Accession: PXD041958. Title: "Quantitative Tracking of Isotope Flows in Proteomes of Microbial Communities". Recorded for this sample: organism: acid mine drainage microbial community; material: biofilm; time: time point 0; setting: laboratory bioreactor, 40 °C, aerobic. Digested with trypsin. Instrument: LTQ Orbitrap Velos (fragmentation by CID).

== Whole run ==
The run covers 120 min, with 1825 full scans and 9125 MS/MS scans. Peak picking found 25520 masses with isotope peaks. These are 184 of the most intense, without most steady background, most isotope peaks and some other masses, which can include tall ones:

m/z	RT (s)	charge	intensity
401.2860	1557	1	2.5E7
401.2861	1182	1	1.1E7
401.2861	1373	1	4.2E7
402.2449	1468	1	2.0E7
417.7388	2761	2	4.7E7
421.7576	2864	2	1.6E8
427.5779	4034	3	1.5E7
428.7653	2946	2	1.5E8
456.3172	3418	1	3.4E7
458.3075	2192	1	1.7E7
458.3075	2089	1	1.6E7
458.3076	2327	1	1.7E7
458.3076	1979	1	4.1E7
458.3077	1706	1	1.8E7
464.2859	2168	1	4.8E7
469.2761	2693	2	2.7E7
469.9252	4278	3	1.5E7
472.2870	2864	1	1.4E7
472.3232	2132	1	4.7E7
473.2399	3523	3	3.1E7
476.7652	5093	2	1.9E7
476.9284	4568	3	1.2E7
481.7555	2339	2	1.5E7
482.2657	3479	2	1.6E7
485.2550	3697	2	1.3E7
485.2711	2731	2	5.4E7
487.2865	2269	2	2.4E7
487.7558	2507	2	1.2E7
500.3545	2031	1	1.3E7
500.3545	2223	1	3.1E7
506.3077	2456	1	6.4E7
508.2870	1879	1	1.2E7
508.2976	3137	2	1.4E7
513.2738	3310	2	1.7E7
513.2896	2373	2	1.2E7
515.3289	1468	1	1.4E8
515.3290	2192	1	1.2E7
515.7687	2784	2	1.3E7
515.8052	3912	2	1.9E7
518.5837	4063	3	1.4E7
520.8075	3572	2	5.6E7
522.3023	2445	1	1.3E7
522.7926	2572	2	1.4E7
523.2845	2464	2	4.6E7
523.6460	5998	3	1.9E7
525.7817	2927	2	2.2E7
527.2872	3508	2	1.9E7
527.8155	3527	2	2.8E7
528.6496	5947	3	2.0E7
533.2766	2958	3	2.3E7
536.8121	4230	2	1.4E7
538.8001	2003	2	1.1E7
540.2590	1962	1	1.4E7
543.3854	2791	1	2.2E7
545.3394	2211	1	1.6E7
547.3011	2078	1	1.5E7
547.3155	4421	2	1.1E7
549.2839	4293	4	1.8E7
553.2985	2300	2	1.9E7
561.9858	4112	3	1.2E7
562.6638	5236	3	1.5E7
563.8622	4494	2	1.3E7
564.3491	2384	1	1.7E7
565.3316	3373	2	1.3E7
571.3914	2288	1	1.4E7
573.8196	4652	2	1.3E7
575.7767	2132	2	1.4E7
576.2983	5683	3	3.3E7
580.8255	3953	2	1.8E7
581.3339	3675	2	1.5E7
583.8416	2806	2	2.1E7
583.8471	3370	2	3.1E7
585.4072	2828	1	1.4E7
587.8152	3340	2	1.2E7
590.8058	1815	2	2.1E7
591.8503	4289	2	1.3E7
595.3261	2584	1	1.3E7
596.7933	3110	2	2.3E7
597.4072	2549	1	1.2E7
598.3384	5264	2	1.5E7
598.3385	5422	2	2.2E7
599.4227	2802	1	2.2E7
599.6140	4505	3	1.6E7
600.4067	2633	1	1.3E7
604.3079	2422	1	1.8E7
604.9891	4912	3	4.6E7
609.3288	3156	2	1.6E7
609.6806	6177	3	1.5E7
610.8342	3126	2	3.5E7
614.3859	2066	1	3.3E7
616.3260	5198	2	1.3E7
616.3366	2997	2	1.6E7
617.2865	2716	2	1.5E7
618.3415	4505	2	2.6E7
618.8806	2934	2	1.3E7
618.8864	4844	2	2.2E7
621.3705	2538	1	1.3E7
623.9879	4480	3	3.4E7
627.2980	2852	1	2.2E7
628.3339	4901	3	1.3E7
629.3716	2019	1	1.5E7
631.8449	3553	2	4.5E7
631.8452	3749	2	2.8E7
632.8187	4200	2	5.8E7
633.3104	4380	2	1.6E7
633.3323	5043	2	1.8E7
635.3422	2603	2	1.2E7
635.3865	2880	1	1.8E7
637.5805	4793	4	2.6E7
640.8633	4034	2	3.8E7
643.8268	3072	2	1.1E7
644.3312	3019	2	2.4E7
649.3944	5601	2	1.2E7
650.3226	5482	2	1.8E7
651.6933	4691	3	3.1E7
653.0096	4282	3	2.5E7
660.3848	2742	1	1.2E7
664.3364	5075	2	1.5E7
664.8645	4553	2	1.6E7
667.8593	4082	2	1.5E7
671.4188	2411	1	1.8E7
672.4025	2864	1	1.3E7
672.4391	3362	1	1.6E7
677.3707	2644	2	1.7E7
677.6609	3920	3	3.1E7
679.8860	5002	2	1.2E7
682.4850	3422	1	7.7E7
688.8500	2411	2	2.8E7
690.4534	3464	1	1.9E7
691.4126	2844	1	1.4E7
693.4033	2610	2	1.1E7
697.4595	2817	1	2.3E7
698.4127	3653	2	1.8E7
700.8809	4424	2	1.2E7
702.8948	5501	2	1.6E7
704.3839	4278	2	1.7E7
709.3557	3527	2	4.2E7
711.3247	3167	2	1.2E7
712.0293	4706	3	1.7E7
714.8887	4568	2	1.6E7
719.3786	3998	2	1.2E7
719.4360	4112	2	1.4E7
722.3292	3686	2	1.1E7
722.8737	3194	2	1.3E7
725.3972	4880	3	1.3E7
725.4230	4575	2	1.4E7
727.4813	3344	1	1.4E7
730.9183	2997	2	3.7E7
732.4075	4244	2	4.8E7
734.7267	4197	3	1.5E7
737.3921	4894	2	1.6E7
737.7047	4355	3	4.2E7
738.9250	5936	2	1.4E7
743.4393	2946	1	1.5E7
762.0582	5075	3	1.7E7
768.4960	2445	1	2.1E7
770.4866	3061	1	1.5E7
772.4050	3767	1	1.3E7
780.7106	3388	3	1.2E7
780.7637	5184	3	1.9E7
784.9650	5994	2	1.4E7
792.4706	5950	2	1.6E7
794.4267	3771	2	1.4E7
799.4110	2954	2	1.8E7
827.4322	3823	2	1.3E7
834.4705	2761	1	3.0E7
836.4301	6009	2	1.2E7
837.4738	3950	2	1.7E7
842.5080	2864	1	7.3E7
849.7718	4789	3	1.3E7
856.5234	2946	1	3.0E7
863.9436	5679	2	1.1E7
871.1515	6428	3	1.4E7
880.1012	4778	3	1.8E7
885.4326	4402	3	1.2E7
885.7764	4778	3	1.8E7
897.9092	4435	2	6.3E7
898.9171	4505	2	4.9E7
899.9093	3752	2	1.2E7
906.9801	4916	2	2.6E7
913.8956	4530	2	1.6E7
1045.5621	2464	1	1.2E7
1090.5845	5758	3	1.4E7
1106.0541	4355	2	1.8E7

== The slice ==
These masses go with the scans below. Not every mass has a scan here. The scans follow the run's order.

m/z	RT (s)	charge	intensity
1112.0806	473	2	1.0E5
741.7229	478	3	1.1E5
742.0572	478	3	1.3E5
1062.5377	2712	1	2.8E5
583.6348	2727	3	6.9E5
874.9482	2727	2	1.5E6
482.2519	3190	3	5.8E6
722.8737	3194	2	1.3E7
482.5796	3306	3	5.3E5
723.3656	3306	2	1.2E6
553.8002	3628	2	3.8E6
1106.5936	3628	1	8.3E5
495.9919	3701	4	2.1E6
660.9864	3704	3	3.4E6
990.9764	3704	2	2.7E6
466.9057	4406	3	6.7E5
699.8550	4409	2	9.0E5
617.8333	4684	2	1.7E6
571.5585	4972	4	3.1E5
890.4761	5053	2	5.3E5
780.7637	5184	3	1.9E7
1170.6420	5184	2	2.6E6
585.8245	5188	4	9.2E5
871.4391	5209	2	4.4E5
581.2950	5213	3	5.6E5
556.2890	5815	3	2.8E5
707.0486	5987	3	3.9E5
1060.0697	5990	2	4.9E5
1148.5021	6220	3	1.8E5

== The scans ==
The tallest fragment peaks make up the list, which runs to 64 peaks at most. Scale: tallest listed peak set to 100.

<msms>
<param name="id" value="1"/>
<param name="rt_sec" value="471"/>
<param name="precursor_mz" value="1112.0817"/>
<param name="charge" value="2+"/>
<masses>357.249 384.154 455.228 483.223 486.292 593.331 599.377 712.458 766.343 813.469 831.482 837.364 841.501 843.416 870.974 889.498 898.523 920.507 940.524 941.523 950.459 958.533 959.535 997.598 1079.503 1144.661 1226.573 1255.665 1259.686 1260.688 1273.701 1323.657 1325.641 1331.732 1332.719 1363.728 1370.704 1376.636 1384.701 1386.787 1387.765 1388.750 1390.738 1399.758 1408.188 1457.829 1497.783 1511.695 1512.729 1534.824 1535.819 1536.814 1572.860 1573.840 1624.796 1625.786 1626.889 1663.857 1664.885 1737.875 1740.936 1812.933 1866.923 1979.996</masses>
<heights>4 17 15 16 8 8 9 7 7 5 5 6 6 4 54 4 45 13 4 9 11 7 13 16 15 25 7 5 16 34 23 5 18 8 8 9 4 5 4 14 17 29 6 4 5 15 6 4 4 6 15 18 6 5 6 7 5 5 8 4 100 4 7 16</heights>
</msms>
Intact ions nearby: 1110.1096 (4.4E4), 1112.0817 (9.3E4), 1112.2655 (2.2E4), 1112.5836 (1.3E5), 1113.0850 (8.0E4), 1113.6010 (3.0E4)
Likeliest peptide: YGYVPADALEFVGEILEIPK, 99%
Annotation: 1740.936 (y16), 870.974 (y16^2), 898.523 (y8), 1144.661 (y10), 1273.701 (y11), 1325.641 (b12), 384.154 (b3), 483.223 (b4), 1979.996 (b18), 997.598 (y9), 1079.503 (b10), 455.228 (a4), 1457.829 (y13), 1386.787 (y12), 920.507 (y17^2), 950.459 (b9), 599.377 (y5), 486.292 (y4), 1226.573 (b11), 1866.923 (b17), 1625.786 (b15 iso1), 766.343 (b7), 712.458 (y6), 1572.860 (y14), 841.501 (y7), 1624.796 (b15), 1737.875 (b16), 357.249 (y3), 1511.695 (b14)

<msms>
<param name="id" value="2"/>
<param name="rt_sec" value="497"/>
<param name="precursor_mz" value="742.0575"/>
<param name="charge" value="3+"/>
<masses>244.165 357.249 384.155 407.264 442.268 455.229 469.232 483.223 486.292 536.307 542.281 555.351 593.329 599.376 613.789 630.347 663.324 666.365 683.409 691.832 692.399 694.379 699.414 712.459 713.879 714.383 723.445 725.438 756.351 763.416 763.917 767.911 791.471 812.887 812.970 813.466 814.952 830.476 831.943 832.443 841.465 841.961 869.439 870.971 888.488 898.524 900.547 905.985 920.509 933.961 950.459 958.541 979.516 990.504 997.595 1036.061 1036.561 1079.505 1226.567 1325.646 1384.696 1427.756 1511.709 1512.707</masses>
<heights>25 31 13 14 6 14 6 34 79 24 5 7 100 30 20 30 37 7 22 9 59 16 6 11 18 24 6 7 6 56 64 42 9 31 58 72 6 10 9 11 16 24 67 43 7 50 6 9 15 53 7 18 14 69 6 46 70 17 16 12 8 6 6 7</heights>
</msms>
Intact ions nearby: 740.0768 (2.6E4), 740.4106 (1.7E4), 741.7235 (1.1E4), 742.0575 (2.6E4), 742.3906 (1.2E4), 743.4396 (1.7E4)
Likeliest peptide: YGYVPADALEFVGEILEIPK selected as M+1, 99%
Annotation: 486.292 (y4), 898.524 (y8), 870.971 (y16^2), 483.223 (b4), 357.249 (y3), 599.376 (y5), 244.165 (y2), 1079.505 (b10), 1226.567 (b11), 920.509 (y17^2), 455.229 (a4), 384.155 (b3), 1325.646 (b12), 712.459 (y6), 1512.707 (b14 iso1), 950.459 (b9), 1511.709 (b14), 997.595 (y9)

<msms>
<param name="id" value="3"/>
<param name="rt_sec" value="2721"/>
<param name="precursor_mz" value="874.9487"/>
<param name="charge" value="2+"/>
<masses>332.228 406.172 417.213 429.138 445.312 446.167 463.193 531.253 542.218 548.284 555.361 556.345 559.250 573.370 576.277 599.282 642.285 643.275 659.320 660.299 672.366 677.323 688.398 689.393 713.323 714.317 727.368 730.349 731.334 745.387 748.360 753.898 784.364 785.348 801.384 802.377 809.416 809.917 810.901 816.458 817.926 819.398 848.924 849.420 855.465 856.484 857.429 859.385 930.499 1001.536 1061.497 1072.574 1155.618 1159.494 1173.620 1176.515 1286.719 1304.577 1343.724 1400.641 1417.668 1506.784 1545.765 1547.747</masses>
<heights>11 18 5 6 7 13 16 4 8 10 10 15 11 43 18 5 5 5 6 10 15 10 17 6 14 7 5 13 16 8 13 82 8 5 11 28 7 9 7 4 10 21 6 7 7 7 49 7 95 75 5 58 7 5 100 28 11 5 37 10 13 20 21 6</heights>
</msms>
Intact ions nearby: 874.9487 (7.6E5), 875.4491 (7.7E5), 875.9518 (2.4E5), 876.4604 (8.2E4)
Likeliest peptide: NQYGITAAGGQDQLKGK, 99%
Annotation: 1173.620 (y12), 930.499 (y9), 753.898 (y15^2), 1001.536 (y10), 1072.574 (y11), 573.370 (y5), 1343.724 (y14), 802.377 (b8-17), 1545.765 (b15), 819.398 (b8), 1506.784 (y15), 576.277 (b5), 406.172 (b3), 688.398 (y6), 731.334 (b7-17), 463.193 (b4), 556.345 (y5-17), 672.366 (y14^2), 1417.668 (b14), 730.349 (b7-18), 748.360 (b7), 446.167 (b4-17), 801.384 (b8-18), 559.250 (b5-17), 332.228 (y3), 817.926 (y16^2), 1400.641 (b14-17), 548.284 (a5), 677.323 (b6), 660.299 (b6-17), 809.917 (y16-17^2 iso1), 745.387 (y15-17^2), 445.312 (y4), 809.416 (y16-17^2), 855.465 (y8-18), 859.385 (b9-17), 1155.618 (y12-18), 659.320 (b6-18), 1061.497 (b11), 1159.494 (b12-17), 1304.577 (b13), 816.458 (y7)

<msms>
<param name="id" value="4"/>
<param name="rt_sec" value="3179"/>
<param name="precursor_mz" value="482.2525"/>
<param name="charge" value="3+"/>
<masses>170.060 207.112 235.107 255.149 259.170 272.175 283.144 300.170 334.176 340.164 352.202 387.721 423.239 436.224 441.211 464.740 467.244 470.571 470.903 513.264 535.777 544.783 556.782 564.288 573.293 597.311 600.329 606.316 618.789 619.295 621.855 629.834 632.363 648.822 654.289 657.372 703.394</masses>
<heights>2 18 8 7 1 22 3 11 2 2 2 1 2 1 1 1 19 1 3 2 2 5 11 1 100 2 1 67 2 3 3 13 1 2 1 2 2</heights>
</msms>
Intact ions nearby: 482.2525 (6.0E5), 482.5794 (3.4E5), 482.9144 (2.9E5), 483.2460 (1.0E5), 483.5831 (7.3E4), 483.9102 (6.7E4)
Likeliest peptide: WIGENAAADKIEK, 99%
Annotation: 573.293 (y11^2), 272.175 (a2), 629.834 (y12^2), 300.170 (b2), 544.783 (y10^2), 352.202 (y6^2), 423.239 (y8^2), 703.394 (y6), 535.777 (y10-18^2), 387.721 (y7^2), 259.170 (y4^2), 654.289 (b6-17), 632.363 (y5), 564.288 (y11-18^2)

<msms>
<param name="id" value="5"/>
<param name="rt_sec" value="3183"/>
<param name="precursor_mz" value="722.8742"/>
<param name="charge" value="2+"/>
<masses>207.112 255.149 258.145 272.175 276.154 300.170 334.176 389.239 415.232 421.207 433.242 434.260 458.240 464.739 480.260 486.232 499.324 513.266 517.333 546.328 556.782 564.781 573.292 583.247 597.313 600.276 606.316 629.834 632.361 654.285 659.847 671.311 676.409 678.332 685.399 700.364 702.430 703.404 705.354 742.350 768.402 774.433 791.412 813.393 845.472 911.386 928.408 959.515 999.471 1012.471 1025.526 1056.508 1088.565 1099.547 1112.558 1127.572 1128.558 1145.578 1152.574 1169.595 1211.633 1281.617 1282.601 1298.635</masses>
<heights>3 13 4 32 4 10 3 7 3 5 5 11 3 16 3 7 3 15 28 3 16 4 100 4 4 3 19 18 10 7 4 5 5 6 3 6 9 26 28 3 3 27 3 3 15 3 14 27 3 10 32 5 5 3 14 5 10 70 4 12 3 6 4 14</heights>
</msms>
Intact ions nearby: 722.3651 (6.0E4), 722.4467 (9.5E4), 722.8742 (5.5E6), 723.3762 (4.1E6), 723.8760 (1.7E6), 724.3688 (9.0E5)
The same neutral mass as scan 4, at another charge and at about the same time. Shared peaks include scan 4's b2, y5, y6, y11^2 and y12^2.
Likeliest peptide: WIGENAAADKIEK, 99%
Annotation: 573.292 (y11^2), 1145.578 (y11), 272.175 (a2), 517.333 (y4), 959.515 (y9), 774.433 (y7), 703.404 (y6), 629.834 (y12^2), 845.472 (y8), 1298.635 (b12), 928.408 (b9), 1169.595 (b11), 1128.558 (y11-17), 300.170 (b2), 632.361 (y5), 389.239 (y3), 654.285 (b6-17), 486.232 (b4), 1281.617 (b12-17), 671.311 (b6), 1127.572 (y11-18), 1088.565 (y10), 1056.508 (b10), 1152.574 (b11-17), 258.145 (y2-18), 276.154 (y2), 564.781 (y11-17^2), 583.247 (b5-17), 499.324 (y4-18), 458.240 (a4), 480.260 (y9^2), 600.276 (b5), 911.386 (b9-17), 813.393 (b8), 742.350 (b7)

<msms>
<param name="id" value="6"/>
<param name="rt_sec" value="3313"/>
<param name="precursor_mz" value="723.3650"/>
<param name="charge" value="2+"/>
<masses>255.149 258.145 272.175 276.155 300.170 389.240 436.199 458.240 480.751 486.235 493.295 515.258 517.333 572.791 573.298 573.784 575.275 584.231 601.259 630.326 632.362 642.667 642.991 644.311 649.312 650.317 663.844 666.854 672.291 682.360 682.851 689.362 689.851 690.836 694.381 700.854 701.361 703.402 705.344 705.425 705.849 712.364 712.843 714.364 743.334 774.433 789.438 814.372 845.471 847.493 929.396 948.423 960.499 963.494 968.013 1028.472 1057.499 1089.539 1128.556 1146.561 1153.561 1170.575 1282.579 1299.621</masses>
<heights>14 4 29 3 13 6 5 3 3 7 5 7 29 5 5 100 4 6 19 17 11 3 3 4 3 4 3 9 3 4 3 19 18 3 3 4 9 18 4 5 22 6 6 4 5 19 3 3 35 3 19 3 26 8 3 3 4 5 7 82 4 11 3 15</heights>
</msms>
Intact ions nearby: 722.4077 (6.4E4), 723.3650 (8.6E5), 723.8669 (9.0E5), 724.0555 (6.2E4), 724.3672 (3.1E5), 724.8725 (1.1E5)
Relative to scan 4, the neutral mass is about 0.98 Da heavier. The peaks in common include that scan's b2, y5 and y6. Shifted by that mass, divided by the ion's charge: scan 4's y11^2 to 573.784, y12^2 to 630.326.
Likeliest peptide: WIGEN[Deamidated]AAADKIEK, 99%
Annotation: 573.784 (y11^2), 1146.561 (y11), 845.471 (y8), 517.333 (y4), 272.175 (a2), 960.499 (y9), 774.433 (y7), 601.259 (b5), 929.396 (b9), 703.402 (y6), 630.326 (y12^2), 1299.621 (b12), 300.170 (b2), 1170.575 (b11), 632.362 (y5), 1128.556 (y11-18), 486.235 (b4), 584.231 (b5-17), 389.240 (y3), 1089.539 (y10), 743.334 (b7), 714.364 (precursor-18^2), 1057.499 (b10), 1153.561 (b11-17), 258.145 (y2-18), 650.317 (b12^2), 814.372 (b8), 276.155 (y2), 672.291 (b6), 458.240 (a4), 480.751 (y9^2)

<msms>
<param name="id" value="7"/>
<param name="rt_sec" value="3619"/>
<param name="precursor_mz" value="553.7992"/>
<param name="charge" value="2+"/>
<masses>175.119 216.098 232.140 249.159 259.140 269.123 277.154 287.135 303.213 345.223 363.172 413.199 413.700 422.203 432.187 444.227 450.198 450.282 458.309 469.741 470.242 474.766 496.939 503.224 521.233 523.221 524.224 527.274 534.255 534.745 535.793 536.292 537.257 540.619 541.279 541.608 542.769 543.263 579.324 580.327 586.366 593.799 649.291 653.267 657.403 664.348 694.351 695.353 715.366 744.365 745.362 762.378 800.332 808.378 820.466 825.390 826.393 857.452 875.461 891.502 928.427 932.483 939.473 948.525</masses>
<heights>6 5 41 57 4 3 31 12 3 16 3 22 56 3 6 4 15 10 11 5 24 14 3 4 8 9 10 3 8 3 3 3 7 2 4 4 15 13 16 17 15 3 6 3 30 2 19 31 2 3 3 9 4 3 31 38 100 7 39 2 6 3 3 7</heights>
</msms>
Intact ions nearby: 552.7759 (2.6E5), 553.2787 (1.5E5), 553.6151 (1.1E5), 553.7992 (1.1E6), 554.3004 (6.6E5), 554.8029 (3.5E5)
Likeliest peptide: SAGAYAQILGR, 99%
Annotation: 232.140 (y2), 875.461 (b9), 820.466 (y7), 657.403 (y6), 345.223 (y3), 450.198 (b5), 586.366 (y5), 474.766 (y9^2), 287.135 (b4), 458.309 (y4), 762.378 (b8), 521.233 (b6), 948.525 (y9), 857.452 (b9-18), 649.291 (b7), 432.187 (b5-18), 175.119 (y1), 216.098 (b3), 503.224 (b6-18), 259.140 (a4), 932.483 (b10), 744.365 (b8-18), 269.123 (b4-18), 422.203 (a5), 891.502 (y8)

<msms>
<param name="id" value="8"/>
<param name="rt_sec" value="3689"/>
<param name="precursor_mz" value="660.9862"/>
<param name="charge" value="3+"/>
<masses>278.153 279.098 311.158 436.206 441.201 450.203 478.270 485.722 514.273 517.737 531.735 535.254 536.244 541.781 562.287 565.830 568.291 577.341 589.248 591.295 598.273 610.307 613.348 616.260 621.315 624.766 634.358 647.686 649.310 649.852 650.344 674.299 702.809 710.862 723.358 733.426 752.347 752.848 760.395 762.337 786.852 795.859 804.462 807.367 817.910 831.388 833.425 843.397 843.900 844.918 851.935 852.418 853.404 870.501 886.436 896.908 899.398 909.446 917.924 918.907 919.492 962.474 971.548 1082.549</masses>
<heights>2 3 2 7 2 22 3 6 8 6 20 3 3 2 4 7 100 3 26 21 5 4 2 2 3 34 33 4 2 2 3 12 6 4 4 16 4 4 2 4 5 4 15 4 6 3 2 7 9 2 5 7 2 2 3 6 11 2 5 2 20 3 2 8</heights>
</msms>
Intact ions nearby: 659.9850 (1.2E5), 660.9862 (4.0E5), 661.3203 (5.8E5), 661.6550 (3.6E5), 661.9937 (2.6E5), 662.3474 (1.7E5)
Likeliest peptide: YDTRPEHYDAVGVSLMK, 99%
Annotation: 568.291 (y15^3), 624.766 (b10^2), 634.358 (y6), 589.248 (b9^2), 450.203 (b7^2), 919.492 (y9), 531.735 (b8^2), 733.426 (y7), 804.462 (y8), 674.299 (b11^2), 899.398 (b7), 843.900 (b15-17^2), 1082.549 (y10), 843.397 (b15-18^2), 702.809 (b12^2), 851.935 (y15^2), 917.924 (b16^2), 786.852 (b14-18^2), 752.848 (b13^2 iso1), 610.307 (y11^2), 752.347 (b13^2), 795.859 (b14^2), 762.337 (b6), 723.358 (y13^2), 478.270 (y4), 577.341 (y5), 536.244 (b4), 279.098 (b2), 909.446 (y16^2), 541.781 (y10^2), 441.201 (b7-18^2), 278.153 (y2)

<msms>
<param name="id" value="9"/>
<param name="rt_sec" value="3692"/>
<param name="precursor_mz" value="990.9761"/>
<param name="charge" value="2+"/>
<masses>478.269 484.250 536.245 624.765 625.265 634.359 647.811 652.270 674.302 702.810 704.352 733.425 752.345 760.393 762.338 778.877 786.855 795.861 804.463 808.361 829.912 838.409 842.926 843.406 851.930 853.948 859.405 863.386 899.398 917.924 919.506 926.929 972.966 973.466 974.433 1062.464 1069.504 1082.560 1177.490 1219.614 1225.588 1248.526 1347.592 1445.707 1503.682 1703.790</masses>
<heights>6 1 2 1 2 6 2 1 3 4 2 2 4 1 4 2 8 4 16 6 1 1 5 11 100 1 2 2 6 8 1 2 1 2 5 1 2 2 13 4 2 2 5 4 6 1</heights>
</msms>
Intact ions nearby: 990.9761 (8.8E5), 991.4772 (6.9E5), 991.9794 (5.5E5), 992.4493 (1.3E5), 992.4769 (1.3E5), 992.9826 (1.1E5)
The same neutral mass as scan 8, at another charge and at about the same time. The peaks in common include that scan's b14^2, b16^2, y4, y6, y7, y8, y10 and y15^2.
Likeliest peptide: YDTRPEHYDAVGVSLMK, 99%
Annotation: 851.930 (y15^2), 804.463 (y8), 1177.490 (b9), 786.855 (b14-18^2), 917.924 (b16^2), 634.359 (y6), 478.269 (y4), 1503.682 (b13), 899.398 (b7), 842.926 (y15-18^2), 1347.592 (b11), 752.345 (b13^2), 702.810 (b12^2), 1445.707 (y13), 1219.614 (y11), 762.338 (b6), 795.861 (b14^2), 674.302 (b11^2), 536.245 (b4), 733.425 (y7), 625.265 (b10^2 iso1), 1082.560 (y10), 1248.526 (b10), 624.765 (b10^2), 484.250 (int. TRPE), 1703.790 (b15), 1062.464 (b8)

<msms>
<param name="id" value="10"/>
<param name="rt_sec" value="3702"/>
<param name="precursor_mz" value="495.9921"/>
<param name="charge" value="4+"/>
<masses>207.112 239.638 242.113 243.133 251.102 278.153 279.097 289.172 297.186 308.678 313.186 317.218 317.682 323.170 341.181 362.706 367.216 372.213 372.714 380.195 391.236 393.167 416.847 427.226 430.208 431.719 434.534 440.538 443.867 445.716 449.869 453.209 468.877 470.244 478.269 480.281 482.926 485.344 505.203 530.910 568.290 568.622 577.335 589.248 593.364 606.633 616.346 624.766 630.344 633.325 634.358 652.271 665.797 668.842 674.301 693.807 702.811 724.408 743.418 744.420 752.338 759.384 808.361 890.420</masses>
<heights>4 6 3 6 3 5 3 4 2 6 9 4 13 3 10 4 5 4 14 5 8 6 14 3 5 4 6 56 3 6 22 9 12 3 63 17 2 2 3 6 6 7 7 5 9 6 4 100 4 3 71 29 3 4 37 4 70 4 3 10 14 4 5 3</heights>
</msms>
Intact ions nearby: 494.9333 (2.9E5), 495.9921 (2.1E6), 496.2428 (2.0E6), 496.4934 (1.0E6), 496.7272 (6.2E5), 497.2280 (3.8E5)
The same neutral mass as scan 9, in a different charge state and at about the same time. Shared peaks include that scan's b10^2, b11^2, b12^2, y4 and y6.
Likeliest peptide: YDTRPEHYDAVGVSLMK, 99%
Annotation: 624.766 (b10^2), 634.358 (y6), 702.811 (b12^2), 478.269 (y4), 674.301 (b11^2), 449.869 (b11^3), 416.847 (b10^3), 317.682 (y6^2), 468.877 (b12^3), 391.236 (y3), 568.622 (y15^3 iso1), 577.335 (y5), 568.290 (y15^3), 606.633 (y16^3), 530.910 (b14^3), 239.638 (y4^2), 308.678 (y6-18^2), 393.167 (b9^3), 589.248 (b9^2), 367.216 (y7^2), 278.153 (y2), 289.172 (y5^2), 693.807 (b12-18^2), 616.346 (y6-18), 279.097 (b2), 251.102 (a2)

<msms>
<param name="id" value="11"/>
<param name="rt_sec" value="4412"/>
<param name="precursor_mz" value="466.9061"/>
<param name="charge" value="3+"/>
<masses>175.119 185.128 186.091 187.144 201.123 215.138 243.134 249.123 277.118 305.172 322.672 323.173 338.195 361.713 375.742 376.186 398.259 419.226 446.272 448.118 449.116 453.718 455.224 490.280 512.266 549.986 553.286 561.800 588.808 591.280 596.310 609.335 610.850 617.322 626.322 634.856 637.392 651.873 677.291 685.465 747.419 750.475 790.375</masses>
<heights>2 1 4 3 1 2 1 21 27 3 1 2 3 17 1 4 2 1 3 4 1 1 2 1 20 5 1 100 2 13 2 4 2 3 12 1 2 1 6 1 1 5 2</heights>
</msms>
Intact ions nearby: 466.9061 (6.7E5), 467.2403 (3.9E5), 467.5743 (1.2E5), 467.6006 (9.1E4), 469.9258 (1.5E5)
Likeliest peptide: FEVWDIYNGKK, 99%
Annotation: 561.800 (y9^2), 277.118 (b2), 249.123 (a2), 512.266 (y8^2), 361.713 (y6^2), 626.322 (y10^2), 677.291 (b5), 609.335 (y5), 376.186 (b3), 617.322 (y10-18^2), 305.172 (y5^2), 446.272 (y4), 790.375 (b6), 419.226 (y7^2), 553.286 (y9-17^2)

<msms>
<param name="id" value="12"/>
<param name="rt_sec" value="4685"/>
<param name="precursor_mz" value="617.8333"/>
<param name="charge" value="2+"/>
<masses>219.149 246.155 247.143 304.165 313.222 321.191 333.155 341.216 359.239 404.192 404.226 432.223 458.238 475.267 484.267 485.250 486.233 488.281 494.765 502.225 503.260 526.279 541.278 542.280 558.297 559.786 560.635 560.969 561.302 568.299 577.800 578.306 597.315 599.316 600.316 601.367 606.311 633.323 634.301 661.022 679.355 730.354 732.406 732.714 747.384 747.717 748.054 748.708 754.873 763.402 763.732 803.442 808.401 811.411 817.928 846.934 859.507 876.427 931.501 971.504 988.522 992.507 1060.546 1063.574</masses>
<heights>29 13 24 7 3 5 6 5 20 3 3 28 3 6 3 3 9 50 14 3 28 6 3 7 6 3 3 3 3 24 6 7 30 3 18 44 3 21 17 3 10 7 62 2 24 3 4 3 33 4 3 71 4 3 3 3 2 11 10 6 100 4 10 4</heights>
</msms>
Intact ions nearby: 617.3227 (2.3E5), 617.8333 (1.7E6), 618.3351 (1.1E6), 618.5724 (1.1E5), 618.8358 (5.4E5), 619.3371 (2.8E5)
Likeliest peptide: VFGQAMIELAR, 99%
Annotation: 988.522 (y9), 803.442 (y7), 732.406 (y6), 488.281 (y4), 601.367 (y5), 219.149 (a2), 503.260 (b5), 432.223 (b4), 568.299 (y10^2), 747.384 (b7), 247.143 (b2), 359.239 (y3), 634.301 (b6), 494.765 (y9^2), 246.155 (y2), 876.427 (b8), 1060.546 (b10), 931.501 (y8), 486.233 (b5-17), 304.165 (b3), 730.354 (b7-17), 971.504 (b9-18), 333.155 (int. FGQ), 475.267 (a5), 404.226 (a4), 404.192 (int. FGQA), 485.250 (b5-18), 559.786 (y10-17^2)

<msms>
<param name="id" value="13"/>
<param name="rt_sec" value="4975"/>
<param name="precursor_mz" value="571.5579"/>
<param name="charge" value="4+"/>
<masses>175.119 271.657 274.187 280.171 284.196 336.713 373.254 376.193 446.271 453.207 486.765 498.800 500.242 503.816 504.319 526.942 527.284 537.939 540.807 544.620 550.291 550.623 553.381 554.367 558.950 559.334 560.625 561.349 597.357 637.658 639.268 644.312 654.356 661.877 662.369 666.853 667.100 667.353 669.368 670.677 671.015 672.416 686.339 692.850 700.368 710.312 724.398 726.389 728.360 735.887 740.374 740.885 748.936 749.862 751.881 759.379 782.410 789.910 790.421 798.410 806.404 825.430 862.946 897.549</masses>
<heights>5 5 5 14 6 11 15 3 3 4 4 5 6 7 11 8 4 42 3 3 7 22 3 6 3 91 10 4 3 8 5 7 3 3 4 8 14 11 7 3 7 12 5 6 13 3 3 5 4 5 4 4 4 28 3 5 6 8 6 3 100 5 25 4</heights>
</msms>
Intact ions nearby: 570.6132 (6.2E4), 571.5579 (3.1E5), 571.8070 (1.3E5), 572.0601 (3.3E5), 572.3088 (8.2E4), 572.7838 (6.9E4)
Likeliest peptide: ALDDMKAEGKLDPNLIWVVR, 90%
Annotation: 806.404 (b15^2), 559.334 (y4), 537.939 (b15^3), 749.862 (b14^2), 862.946 (b16^2), 373.254 (y3), 280.171 (y4^2), 700.368 (y18^3), 672.416 (y5), 336.713 (y5^2), 637.658 (b17^3), 644.312 (b12^2), 671.015 (b18^3 iso1), 500.242 (b14^3), 271.657 (y4-17^2), 274.187 (y2), 175.119 (y1), 498.800 (y8^2), 670.677 (b18^3)

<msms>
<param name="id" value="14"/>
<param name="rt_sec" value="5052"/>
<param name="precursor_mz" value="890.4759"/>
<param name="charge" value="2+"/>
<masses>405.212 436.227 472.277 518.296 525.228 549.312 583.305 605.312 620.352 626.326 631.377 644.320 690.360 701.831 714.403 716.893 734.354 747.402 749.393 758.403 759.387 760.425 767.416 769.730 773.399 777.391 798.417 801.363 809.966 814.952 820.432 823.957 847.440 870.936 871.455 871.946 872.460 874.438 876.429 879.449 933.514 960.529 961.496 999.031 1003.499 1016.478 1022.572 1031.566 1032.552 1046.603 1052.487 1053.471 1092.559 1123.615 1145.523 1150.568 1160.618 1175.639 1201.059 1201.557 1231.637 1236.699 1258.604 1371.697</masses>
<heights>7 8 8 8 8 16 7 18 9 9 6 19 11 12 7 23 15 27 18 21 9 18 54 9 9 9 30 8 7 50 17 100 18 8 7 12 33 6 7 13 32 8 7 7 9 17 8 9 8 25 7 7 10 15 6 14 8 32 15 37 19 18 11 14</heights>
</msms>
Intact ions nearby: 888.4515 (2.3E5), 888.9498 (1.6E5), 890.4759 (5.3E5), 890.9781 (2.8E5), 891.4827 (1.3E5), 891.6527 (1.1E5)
Likeliest peptide: ALHNIAEALLEKETLD, 99%
Annotation: 823.957 (b15^2), 767.416 (b14^2), 814.952 (b15-18^2), 933.514 (b9), 1175.639 (b11), 798.417 (y14^2), 1046.603 (b10), 716.893 (b13^2), 758.403 (b14-18^2), 1231.637 (y11), 605.312 (y5), 847.440 (y7), 749.393 (b7), 820.432 (b8), 549.312 (b5), 734.354 (y6), 1031.566 (y9), 620.352 (b6), 436.227 (b4), 960.529 (y8), 472.277 (int. KETL)

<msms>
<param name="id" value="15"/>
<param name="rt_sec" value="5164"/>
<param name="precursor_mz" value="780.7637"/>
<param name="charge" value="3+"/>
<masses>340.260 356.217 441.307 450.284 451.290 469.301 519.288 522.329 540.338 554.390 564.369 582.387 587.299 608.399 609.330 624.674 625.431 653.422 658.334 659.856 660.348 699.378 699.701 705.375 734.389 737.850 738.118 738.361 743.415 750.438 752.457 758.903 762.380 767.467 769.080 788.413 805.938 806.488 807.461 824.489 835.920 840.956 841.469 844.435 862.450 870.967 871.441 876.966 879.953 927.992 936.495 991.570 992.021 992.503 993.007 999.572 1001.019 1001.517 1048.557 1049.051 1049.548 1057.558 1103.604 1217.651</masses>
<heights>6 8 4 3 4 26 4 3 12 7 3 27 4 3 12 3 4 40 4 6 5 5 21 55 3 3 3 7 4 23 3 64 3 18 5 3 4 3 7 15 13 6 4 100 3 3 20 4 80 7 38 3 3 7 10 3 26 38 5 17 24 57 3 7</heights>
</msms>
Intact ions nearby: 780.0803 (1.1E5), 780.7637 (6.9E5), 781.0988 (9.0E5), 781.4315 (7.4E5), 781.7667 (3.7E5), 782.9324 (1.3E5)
Likeliest peptide: IILELANGPTTPEADEILFKR, 99%
Annotation: 844.435 (y15^2), 879.953 (y16^2), 758.903 (y13^2), 1057.558 (y19^2), 705.375 (y19^3), 653.422 (b6), 936.495 (y17^2), 1001.517 (y18^2 iso1), 582.387 (b5), 1001.019 (y18^2), 469.301 (b4), 1049.548 (y19-17^2 iso1), 750.438 (b7-17), 871.441 (y16-17^2), 767.467 (b7), 1049.051 (y19-17^2), 824.489 (b8), 835.920 (y15-17^2), 609.330 (y10^2), 993.007 (y18-17^2 iso1), 356.217 (int. ILE), 1217.651 (y10), 992.503 (y18-17^2), 554.390 (a5), 927.992 (y17-17^2), 807.461 (b8-17), 659.856 (y11^2), 340.260 (b3), 1048.557 (y19-18^2), 441.307 (a4), 625.431 (a6), 451.290 (b4-18), 564.369 (b5-18), 992.021 (y18-18^2), 450.284 (y3)

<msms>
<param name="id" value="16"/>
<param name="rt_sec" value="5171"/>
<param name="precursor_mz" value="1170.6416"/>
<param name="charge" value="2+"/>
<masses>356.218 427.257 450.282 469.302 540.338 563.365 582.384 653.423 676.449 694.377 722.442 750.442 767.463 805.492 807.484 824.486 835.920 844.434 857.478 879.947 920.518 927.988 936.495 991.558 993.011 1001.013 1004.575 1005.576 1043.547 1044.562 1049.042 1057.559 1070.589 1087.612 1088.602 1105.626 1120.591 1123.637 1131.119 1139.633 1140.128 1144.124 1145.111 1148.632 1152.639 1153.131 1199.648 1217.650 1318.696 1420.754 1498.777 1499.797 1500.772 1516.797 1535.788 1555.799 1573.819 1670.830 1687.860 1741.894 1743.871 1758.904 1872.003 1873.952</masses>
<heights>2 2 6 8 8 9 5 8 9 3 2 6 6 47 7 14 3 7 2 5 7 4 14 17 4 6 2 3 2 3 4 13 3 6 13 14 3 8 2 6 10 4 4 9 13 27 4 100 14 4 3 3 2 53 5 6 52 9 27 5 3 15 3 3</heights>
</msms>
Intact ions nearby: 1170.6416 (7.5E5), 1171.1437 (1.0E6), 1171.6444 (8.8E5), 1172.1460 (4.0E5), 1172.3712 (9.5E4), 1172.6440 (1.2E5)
The same neutral mass as scan 15, at another charge and at about the same time. Recurring here: scan 15's b8, y3, y10, y15^2, y16^2, y17^2, y18^2 and y19^2.
Likeliest peptide: IILELANGPTTPEADEILFKR, 99%
Annotation: 1217.650 (y10), 1516.797 (y13), 1573.819 (y14), 805.492 (y6), 1687.860 (y15), 991.558 (y8), 1758.904 (y16), 1105.626 (b11-18), 1318.696 (y11), 824.486 (b8), 936.495 (y17^2), 1057.559 (y19^2), 676.449 (y5), 1670.830 (y15-17), 563.365 (y4), 1123.637 (b11), 653.423 (b6), 469.302 (b4), 920.518 (y7), 844.434 (y15^2), 750.442 (b7-17), 1001.013 (y18^2), 767.463 (b7), 1555.799 (y14-18), 450.282 (y3), 1535.788 (b15), 879.947 (y16^2), 582.384 (b5), 1199.648 (y10-18), 927.988 (y17-17^2), 1049.042 (y19-17^2), 1420.754 (b14), 835.920 (y15-17^2), 1498.777 (y13-18), 1120.591 (y9), 356.218 (int. ILE), 427.257 (int. LELA), 1004.575 (b10-18)

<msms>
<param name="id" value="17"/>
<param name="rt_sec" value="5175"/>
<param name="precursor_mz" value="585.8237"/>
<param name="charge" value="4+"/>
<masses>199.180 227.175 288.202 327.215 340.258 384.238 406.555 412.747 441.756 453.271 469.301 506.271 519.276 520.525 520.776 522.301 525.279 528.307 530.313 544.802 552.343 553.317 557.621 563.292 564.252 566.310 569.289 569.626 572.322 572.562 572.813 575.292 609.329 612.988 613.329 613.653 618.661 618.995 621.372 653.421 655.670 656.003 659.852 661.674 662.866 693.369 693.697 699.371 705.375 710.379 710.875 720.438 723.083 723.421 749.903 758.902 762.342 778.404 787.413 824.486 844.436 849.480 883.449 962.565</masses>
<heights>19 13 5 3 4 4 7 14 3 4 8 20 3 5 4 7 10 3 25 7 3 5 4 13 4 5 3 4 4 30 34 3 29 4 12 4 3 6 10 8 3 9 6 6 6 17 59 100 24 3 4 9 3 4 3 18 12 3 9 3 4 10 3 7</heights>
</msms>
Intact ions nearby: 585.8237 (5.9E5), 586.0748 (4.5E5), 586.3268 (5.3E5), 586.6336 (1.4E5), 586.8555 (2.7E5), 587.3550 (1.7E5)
The same neutral mass as scan 16, in a different charge state and at about the same time. Recurring here: that scan's b4, b6, b8 and y15^2.
Likeliest peptide: IILELANGPTTPEADEILFKR, 90%
Annotation: 609.329 (y10^2), 705.375 (y19^3), 506.271 (y13^3), 199.180 (a2), 758.902 (y13^2), 227.175 (b2), 563.292 (y15^3), 525.279 (y14^3), 787.413 (y14^2), 653.421 (b6), 469.301 (b4), 406.555 (y10^3), 659.852 (y11^2), 340.258 (b3), 710.875 (y12^2 iso1), 844.436 (y15^2), 824.486 (b8), 710.379 (y12^2), 778.404 (y14-18^2), 749.903 (y13-18^2)

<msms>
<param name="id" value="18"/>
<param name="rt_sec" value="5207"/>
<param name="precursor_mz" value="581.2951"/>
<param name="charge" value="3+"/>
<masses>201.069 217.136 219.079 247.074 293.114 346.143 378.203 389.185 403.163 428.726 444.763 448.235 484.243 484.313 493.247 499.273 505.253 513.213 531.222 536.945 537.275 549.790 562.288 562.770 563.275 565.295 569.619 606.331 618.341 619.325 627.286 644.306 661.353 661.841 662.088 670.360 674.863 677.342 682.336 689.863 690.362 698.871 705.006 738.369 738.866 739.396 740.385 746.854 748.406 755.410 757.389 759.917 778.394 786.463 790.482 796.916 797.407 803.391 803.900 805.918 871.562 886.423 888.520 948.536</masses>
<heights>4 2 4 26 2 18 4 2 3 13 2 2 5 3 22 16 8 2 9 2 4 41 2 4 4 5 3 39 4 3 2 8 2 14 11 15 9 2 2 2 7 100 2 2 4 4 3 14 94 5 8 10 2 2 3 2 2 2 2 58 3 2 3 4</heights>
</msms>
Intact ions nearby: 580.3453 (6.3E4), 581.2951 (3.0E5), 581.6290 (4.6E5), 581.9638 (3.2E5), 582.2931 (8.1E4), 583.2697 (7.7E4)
Likeliest peptide: MN[Deamidated]VGQILETHLGMAAR, 99%
Annotation: 698.871 (y13^2), 748.406 (y14^2), 805.918 (y15^2), 549.790 (y10^2), 606.331 (y11^2), 247.074 (b2), 493.247 (y9^2), 346.143 (b3), 499.273 (y14^3), 670.360 (y12^2), 661.841 (y12-17^2), 428.726 (y8^2), 531.222 (b5), 644.306 (b6), 757.389 (b7), 505.253 (y5), 690.362 (y13-17^2), 484.243 (y9-18^2), 219.079 (a2), 618.341 (y6), 563.275 (b10^2 iso1), 562.770 (b10^2), 378.203 (y7^2), 739.396 (y14-18^2), 403.163 (b4), 513.213 (b5-18), 689.863 (y13-18^2), 797.407 (y15-17^2), 627.286 (b6-17), 448.235 (y4), 738.369 (y7-17), 661.353 (y12-18^2), 796.916 (y15-18^2)

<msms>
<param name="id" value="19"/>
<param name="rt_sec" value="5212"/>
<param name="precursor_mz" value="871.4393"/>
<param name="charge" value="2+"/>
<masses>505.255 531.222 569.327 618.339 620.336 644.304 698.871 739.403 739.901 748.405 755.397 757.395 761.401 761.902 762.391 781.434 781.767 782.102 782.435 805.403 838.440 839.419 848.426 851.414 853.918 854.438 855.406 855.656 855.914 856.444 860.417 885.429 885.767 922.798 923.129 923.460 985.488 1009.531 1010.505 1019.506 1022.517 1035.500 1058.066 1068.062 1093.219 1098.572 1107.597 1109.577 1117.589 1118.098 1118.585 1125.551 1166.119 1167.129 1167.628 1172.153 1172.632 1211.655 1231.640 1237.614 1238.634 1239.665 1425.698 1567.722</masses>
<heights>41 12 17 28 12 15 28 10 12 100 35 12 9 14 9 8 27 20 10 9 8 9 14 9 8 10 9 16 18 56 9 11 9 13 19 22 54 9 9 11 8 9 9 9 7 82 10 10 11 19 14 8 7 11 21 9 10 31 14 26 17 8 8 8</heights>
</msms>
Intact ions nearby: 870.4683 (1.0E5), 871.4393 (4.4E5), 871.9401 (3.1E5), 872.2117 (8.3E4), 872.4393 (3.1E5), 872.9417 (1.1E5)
Same neutral mass as scan 18, at another charge and at about the same time. The peaks in common include scan 18's b5, b6, b7, y5, y6, y13^2 and y14^2.
Likeliest peptide: MN[Deamidated]VGQILETHLGMAAR, 99%
Annotation: 748.405 (y14^2), 1098.572 (y10), 856.444 (y8), 985.488 (y9), 505.255 (y5), 755.397 (y7), 1211.655 (y11), 618.339 (y6), 698.871 (y13^2), 1237.614 (b11), 644.304 (b6), 757.395 (b7), 531.222 (b5), 739.901 (y14-18^2 iso1), 739.403 (y14-18^2), 839.419 (y8-17), 838.440 (y8-18)

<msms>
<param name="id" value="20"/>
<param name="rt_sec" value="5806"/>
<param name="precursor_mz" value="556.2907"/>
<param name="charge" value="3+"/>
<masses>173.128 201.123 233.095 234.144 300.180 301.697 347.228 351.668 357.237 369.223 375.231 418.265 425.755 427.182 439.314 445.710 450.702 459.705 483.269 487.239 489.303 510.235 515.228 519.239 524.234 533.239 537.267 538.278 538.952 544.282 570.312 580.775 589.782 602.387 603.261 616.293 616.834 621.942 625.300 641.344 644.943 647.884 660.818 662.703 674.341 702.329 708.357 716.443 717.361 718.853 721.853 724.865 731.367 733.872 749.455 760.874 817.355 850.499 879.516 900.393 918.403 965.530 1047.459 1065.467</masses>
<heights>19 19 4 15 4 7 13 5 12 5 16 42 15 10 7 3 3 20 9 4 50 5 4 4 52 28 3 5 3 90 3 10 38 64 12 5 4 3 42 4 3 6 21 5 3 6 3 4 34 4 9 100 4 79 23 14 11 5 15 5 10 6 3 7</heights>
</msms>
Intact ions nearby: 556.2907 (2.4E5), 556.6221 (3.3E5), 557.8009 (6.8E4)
Likeliest peptide: TVTDADVDTFIAALSK, 99%
Annotation: 724.865 (y14-18^2), 733.872 (y14^2), 602.387 (y6), 489.303 (y5), 418.265 (y4), 749.455 (y7), 173.128 (a2), 201.123 (b2), 375.231 (y7^2), 234.144 (y2), 425.755 (y8^2), 347.228 (y3), 603.261 (b6), 817.355 (b8), 918.403 (b9), 483.269 (y9^2), 1065.467 (b10), 301.697 (y6^2), 965.530 (y9), 702.329 (b7), 850.499 (y8), 900.393 (b9-18), 616.834 (y12-18^2), 1047.459 (b10-18), 674.341 (y13-18^2)

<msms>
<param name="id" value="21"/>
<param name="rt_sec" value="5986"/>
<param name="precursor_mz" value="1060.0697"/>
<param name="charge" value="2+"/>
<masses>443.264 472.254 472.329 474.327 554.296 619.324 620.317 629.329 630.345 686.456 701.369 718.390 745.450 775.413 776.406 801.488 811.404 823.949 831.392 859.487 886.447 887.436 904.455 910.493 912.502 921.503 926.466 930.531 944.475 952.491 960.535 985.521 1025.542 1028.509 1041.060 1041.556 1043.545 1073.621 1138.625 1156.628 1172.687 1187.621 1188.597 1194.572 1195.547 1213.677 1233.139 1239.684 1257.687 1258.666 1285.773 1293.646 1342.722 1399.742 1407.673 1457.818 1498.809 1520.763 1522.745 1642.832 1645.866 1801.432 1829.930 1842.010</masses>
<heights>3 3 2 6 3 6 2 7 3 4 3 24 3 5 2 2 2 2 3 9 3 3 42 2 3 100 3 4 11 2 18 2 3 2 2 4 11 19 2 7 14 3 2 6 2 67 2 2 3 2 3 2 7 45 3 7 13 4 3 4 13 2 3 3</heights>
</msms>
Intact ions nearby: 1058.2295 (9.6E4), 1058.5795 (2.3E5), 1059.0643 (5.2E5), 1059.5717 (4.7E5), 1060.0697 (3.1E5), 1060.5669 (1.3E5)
Likeliest peptide: FQPVFVGEPSVEDTIAILR selected as M+2, 99%
Annotation: 921.503 (y17^2), 1213.677 (y11), 1399.742 (y13), 904.455 (b8), 718.390 (b6), 1645.866 (y15), 1498.809 (y14), 1342.722 (y12), 629.329 (int. PVFVGE), 619.324 (b5), 775.413 (b7), 930.531 (y8), 686.456 (y6), 443.264 (int. PVFV), 887.436 (b8-17), 1842.010 (y17), 1187.621 (b11), 886.447 (b8-18), 472.254 (b4), 1829.930 (b17), 701.369 (b6-17), 472.329 (y4), 801.488 (y7)

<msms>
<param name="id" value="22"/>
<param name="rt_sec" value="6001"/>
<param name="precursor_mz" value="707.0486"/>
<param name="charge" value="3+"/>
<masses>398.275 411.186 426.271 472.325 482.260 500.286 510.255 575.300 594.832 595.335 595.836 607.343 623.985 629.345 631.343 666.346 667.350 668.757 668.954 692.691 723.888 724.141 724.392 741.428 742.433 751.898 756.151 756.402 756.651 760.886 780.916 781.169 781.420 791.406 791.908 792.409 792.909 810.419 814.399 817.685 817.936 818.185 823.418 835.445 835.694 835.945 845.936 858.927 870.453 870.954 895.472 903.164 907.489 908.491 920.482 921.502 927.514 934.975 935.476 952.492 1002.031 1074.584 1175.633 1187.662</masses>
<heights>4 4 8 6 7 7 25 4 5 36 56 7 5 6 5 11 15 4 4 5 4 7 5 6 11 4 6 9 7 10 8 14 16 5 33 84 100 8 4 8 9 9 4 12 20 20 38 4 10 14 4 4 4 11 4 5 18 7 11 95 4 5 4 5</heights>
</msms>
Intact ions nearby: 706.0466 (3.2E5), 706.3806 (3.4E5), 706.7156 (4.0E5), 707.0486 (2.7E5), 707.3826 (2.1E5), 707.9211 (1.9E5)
Likeliest peptide: FQPVFVGEPSVEDTIAILR selected as M+2, 40%; else other, 60%
Annotation: 607.343 (y11^2), 472.325 (y4), 921.502 (y17^2)

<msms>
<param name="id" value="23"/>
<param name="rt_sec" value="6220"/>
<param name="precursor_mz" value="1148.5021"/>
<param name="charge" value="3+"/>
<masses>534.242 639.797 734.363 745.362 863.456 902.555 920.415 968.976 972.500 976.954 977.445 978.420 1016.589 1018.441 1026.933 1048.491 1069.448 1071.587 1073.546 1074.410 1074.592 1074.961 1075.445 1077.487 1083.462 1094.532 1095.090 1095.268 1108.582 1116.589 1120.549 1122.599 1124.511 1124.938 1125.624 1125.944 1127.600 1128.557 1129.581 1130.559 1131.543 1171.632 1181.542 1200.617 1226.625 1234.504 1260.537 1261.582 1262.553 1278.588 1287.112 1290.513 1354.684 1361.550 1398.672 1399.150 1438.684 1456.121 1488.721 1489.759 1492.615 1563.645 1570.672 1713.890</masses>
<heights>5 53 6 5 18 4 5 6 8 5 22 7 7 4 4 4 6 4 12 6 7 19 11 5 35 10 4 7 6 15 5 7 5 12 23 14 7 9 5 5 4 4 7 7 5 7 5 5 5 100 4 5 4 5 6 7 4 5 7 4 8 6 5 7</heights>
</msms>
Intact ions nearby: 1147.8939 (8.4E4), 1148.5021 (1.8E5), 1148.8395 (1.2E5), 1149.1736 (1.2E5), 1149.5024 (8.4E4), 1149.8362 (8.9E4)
Likeliest peptide: YHWVDTEDLMAMAYDNPIPGFGGETVNNMR, 90%
Annotation: 1278.588 (y12), 639.797 (y12^2), 1083.462 (b18^2), 977.445 (y9), 1074.961 (b18-17^2), 1492.615 (b12), 1488.721 (y14), 978.420 (b16^2), 1181.542 (y11), 734.363 (y6), 1563.645 (b13), 534.242 (y4), 1262.553 (b22^2), 920.415 (y8), 1124.511 (y10), 1261.582 (y12-17), 1077.487 (y20^2), 1026.933 (b17^2)

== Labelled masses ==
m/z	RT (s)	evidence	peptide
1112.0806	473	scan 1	YGYVPADALEFVGEILEIPK
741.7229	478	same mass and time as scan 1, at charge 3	YGYVPADALEFVGEILEIPK
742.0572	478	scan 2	YGYVPADALEFVGEILEIPK selected as M+1
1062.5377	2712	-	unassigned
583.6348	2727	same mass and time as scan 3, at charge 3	NQYGITAAGGQDQLKGK
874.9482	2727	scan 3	NQYGITAAGGQDQLKGK
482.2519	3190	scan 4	WIGENAAADKIEK
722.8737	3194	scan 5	WIGENAAADKIEK
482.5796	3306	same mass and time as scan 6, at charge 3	WIGEN[Deamidated]AAADKIEK
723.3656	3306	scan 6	WIGEN[Deamidated]AAADKIEK
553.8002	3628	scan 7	SAGAYAQILGR
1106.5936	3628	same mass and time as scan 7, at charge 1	SAGAYAQILGR
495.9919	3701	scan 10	YDTRPEHYDAVGVSLMK
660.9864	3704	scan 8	YDTRPEHYDAVGVSLMK
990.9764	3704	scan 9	YDTRPEHYDAVGVSLMK
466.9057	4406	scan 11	FEVWDIYNGKK
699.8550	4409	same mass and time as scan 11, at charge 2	FEVWDIYNGKK
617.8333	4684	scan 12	VFGQAMIELAR
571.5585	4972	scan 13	ALDDMKAEGKLDPNLIWVVR
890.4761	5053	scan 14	ALHNIAEALLEKETLD
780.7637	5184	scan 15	IILELANGPTTPEADEILFKR
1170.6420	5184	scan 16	IILELANGPTTPEADEILFKR
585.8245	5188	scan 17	IILELANGPTTPEADEILFKR
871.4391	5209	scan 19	MN[Deamidated]VGQILETHLGMAAR
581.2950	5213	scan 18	MN[Deamidated]VGQILETHLGMAAR
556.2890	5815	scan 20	TVTDADVDTFIAALSK
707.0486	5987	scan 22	FQPVFVGEPSVEDTIAILR selected as M+2 (only a guess)
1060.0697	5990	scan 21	FQPVFVGEPSVEDTIAILR selected as M+2
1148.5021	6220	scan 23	YHWVDTEDLMAMAYDNPIPGFGGETVNNMR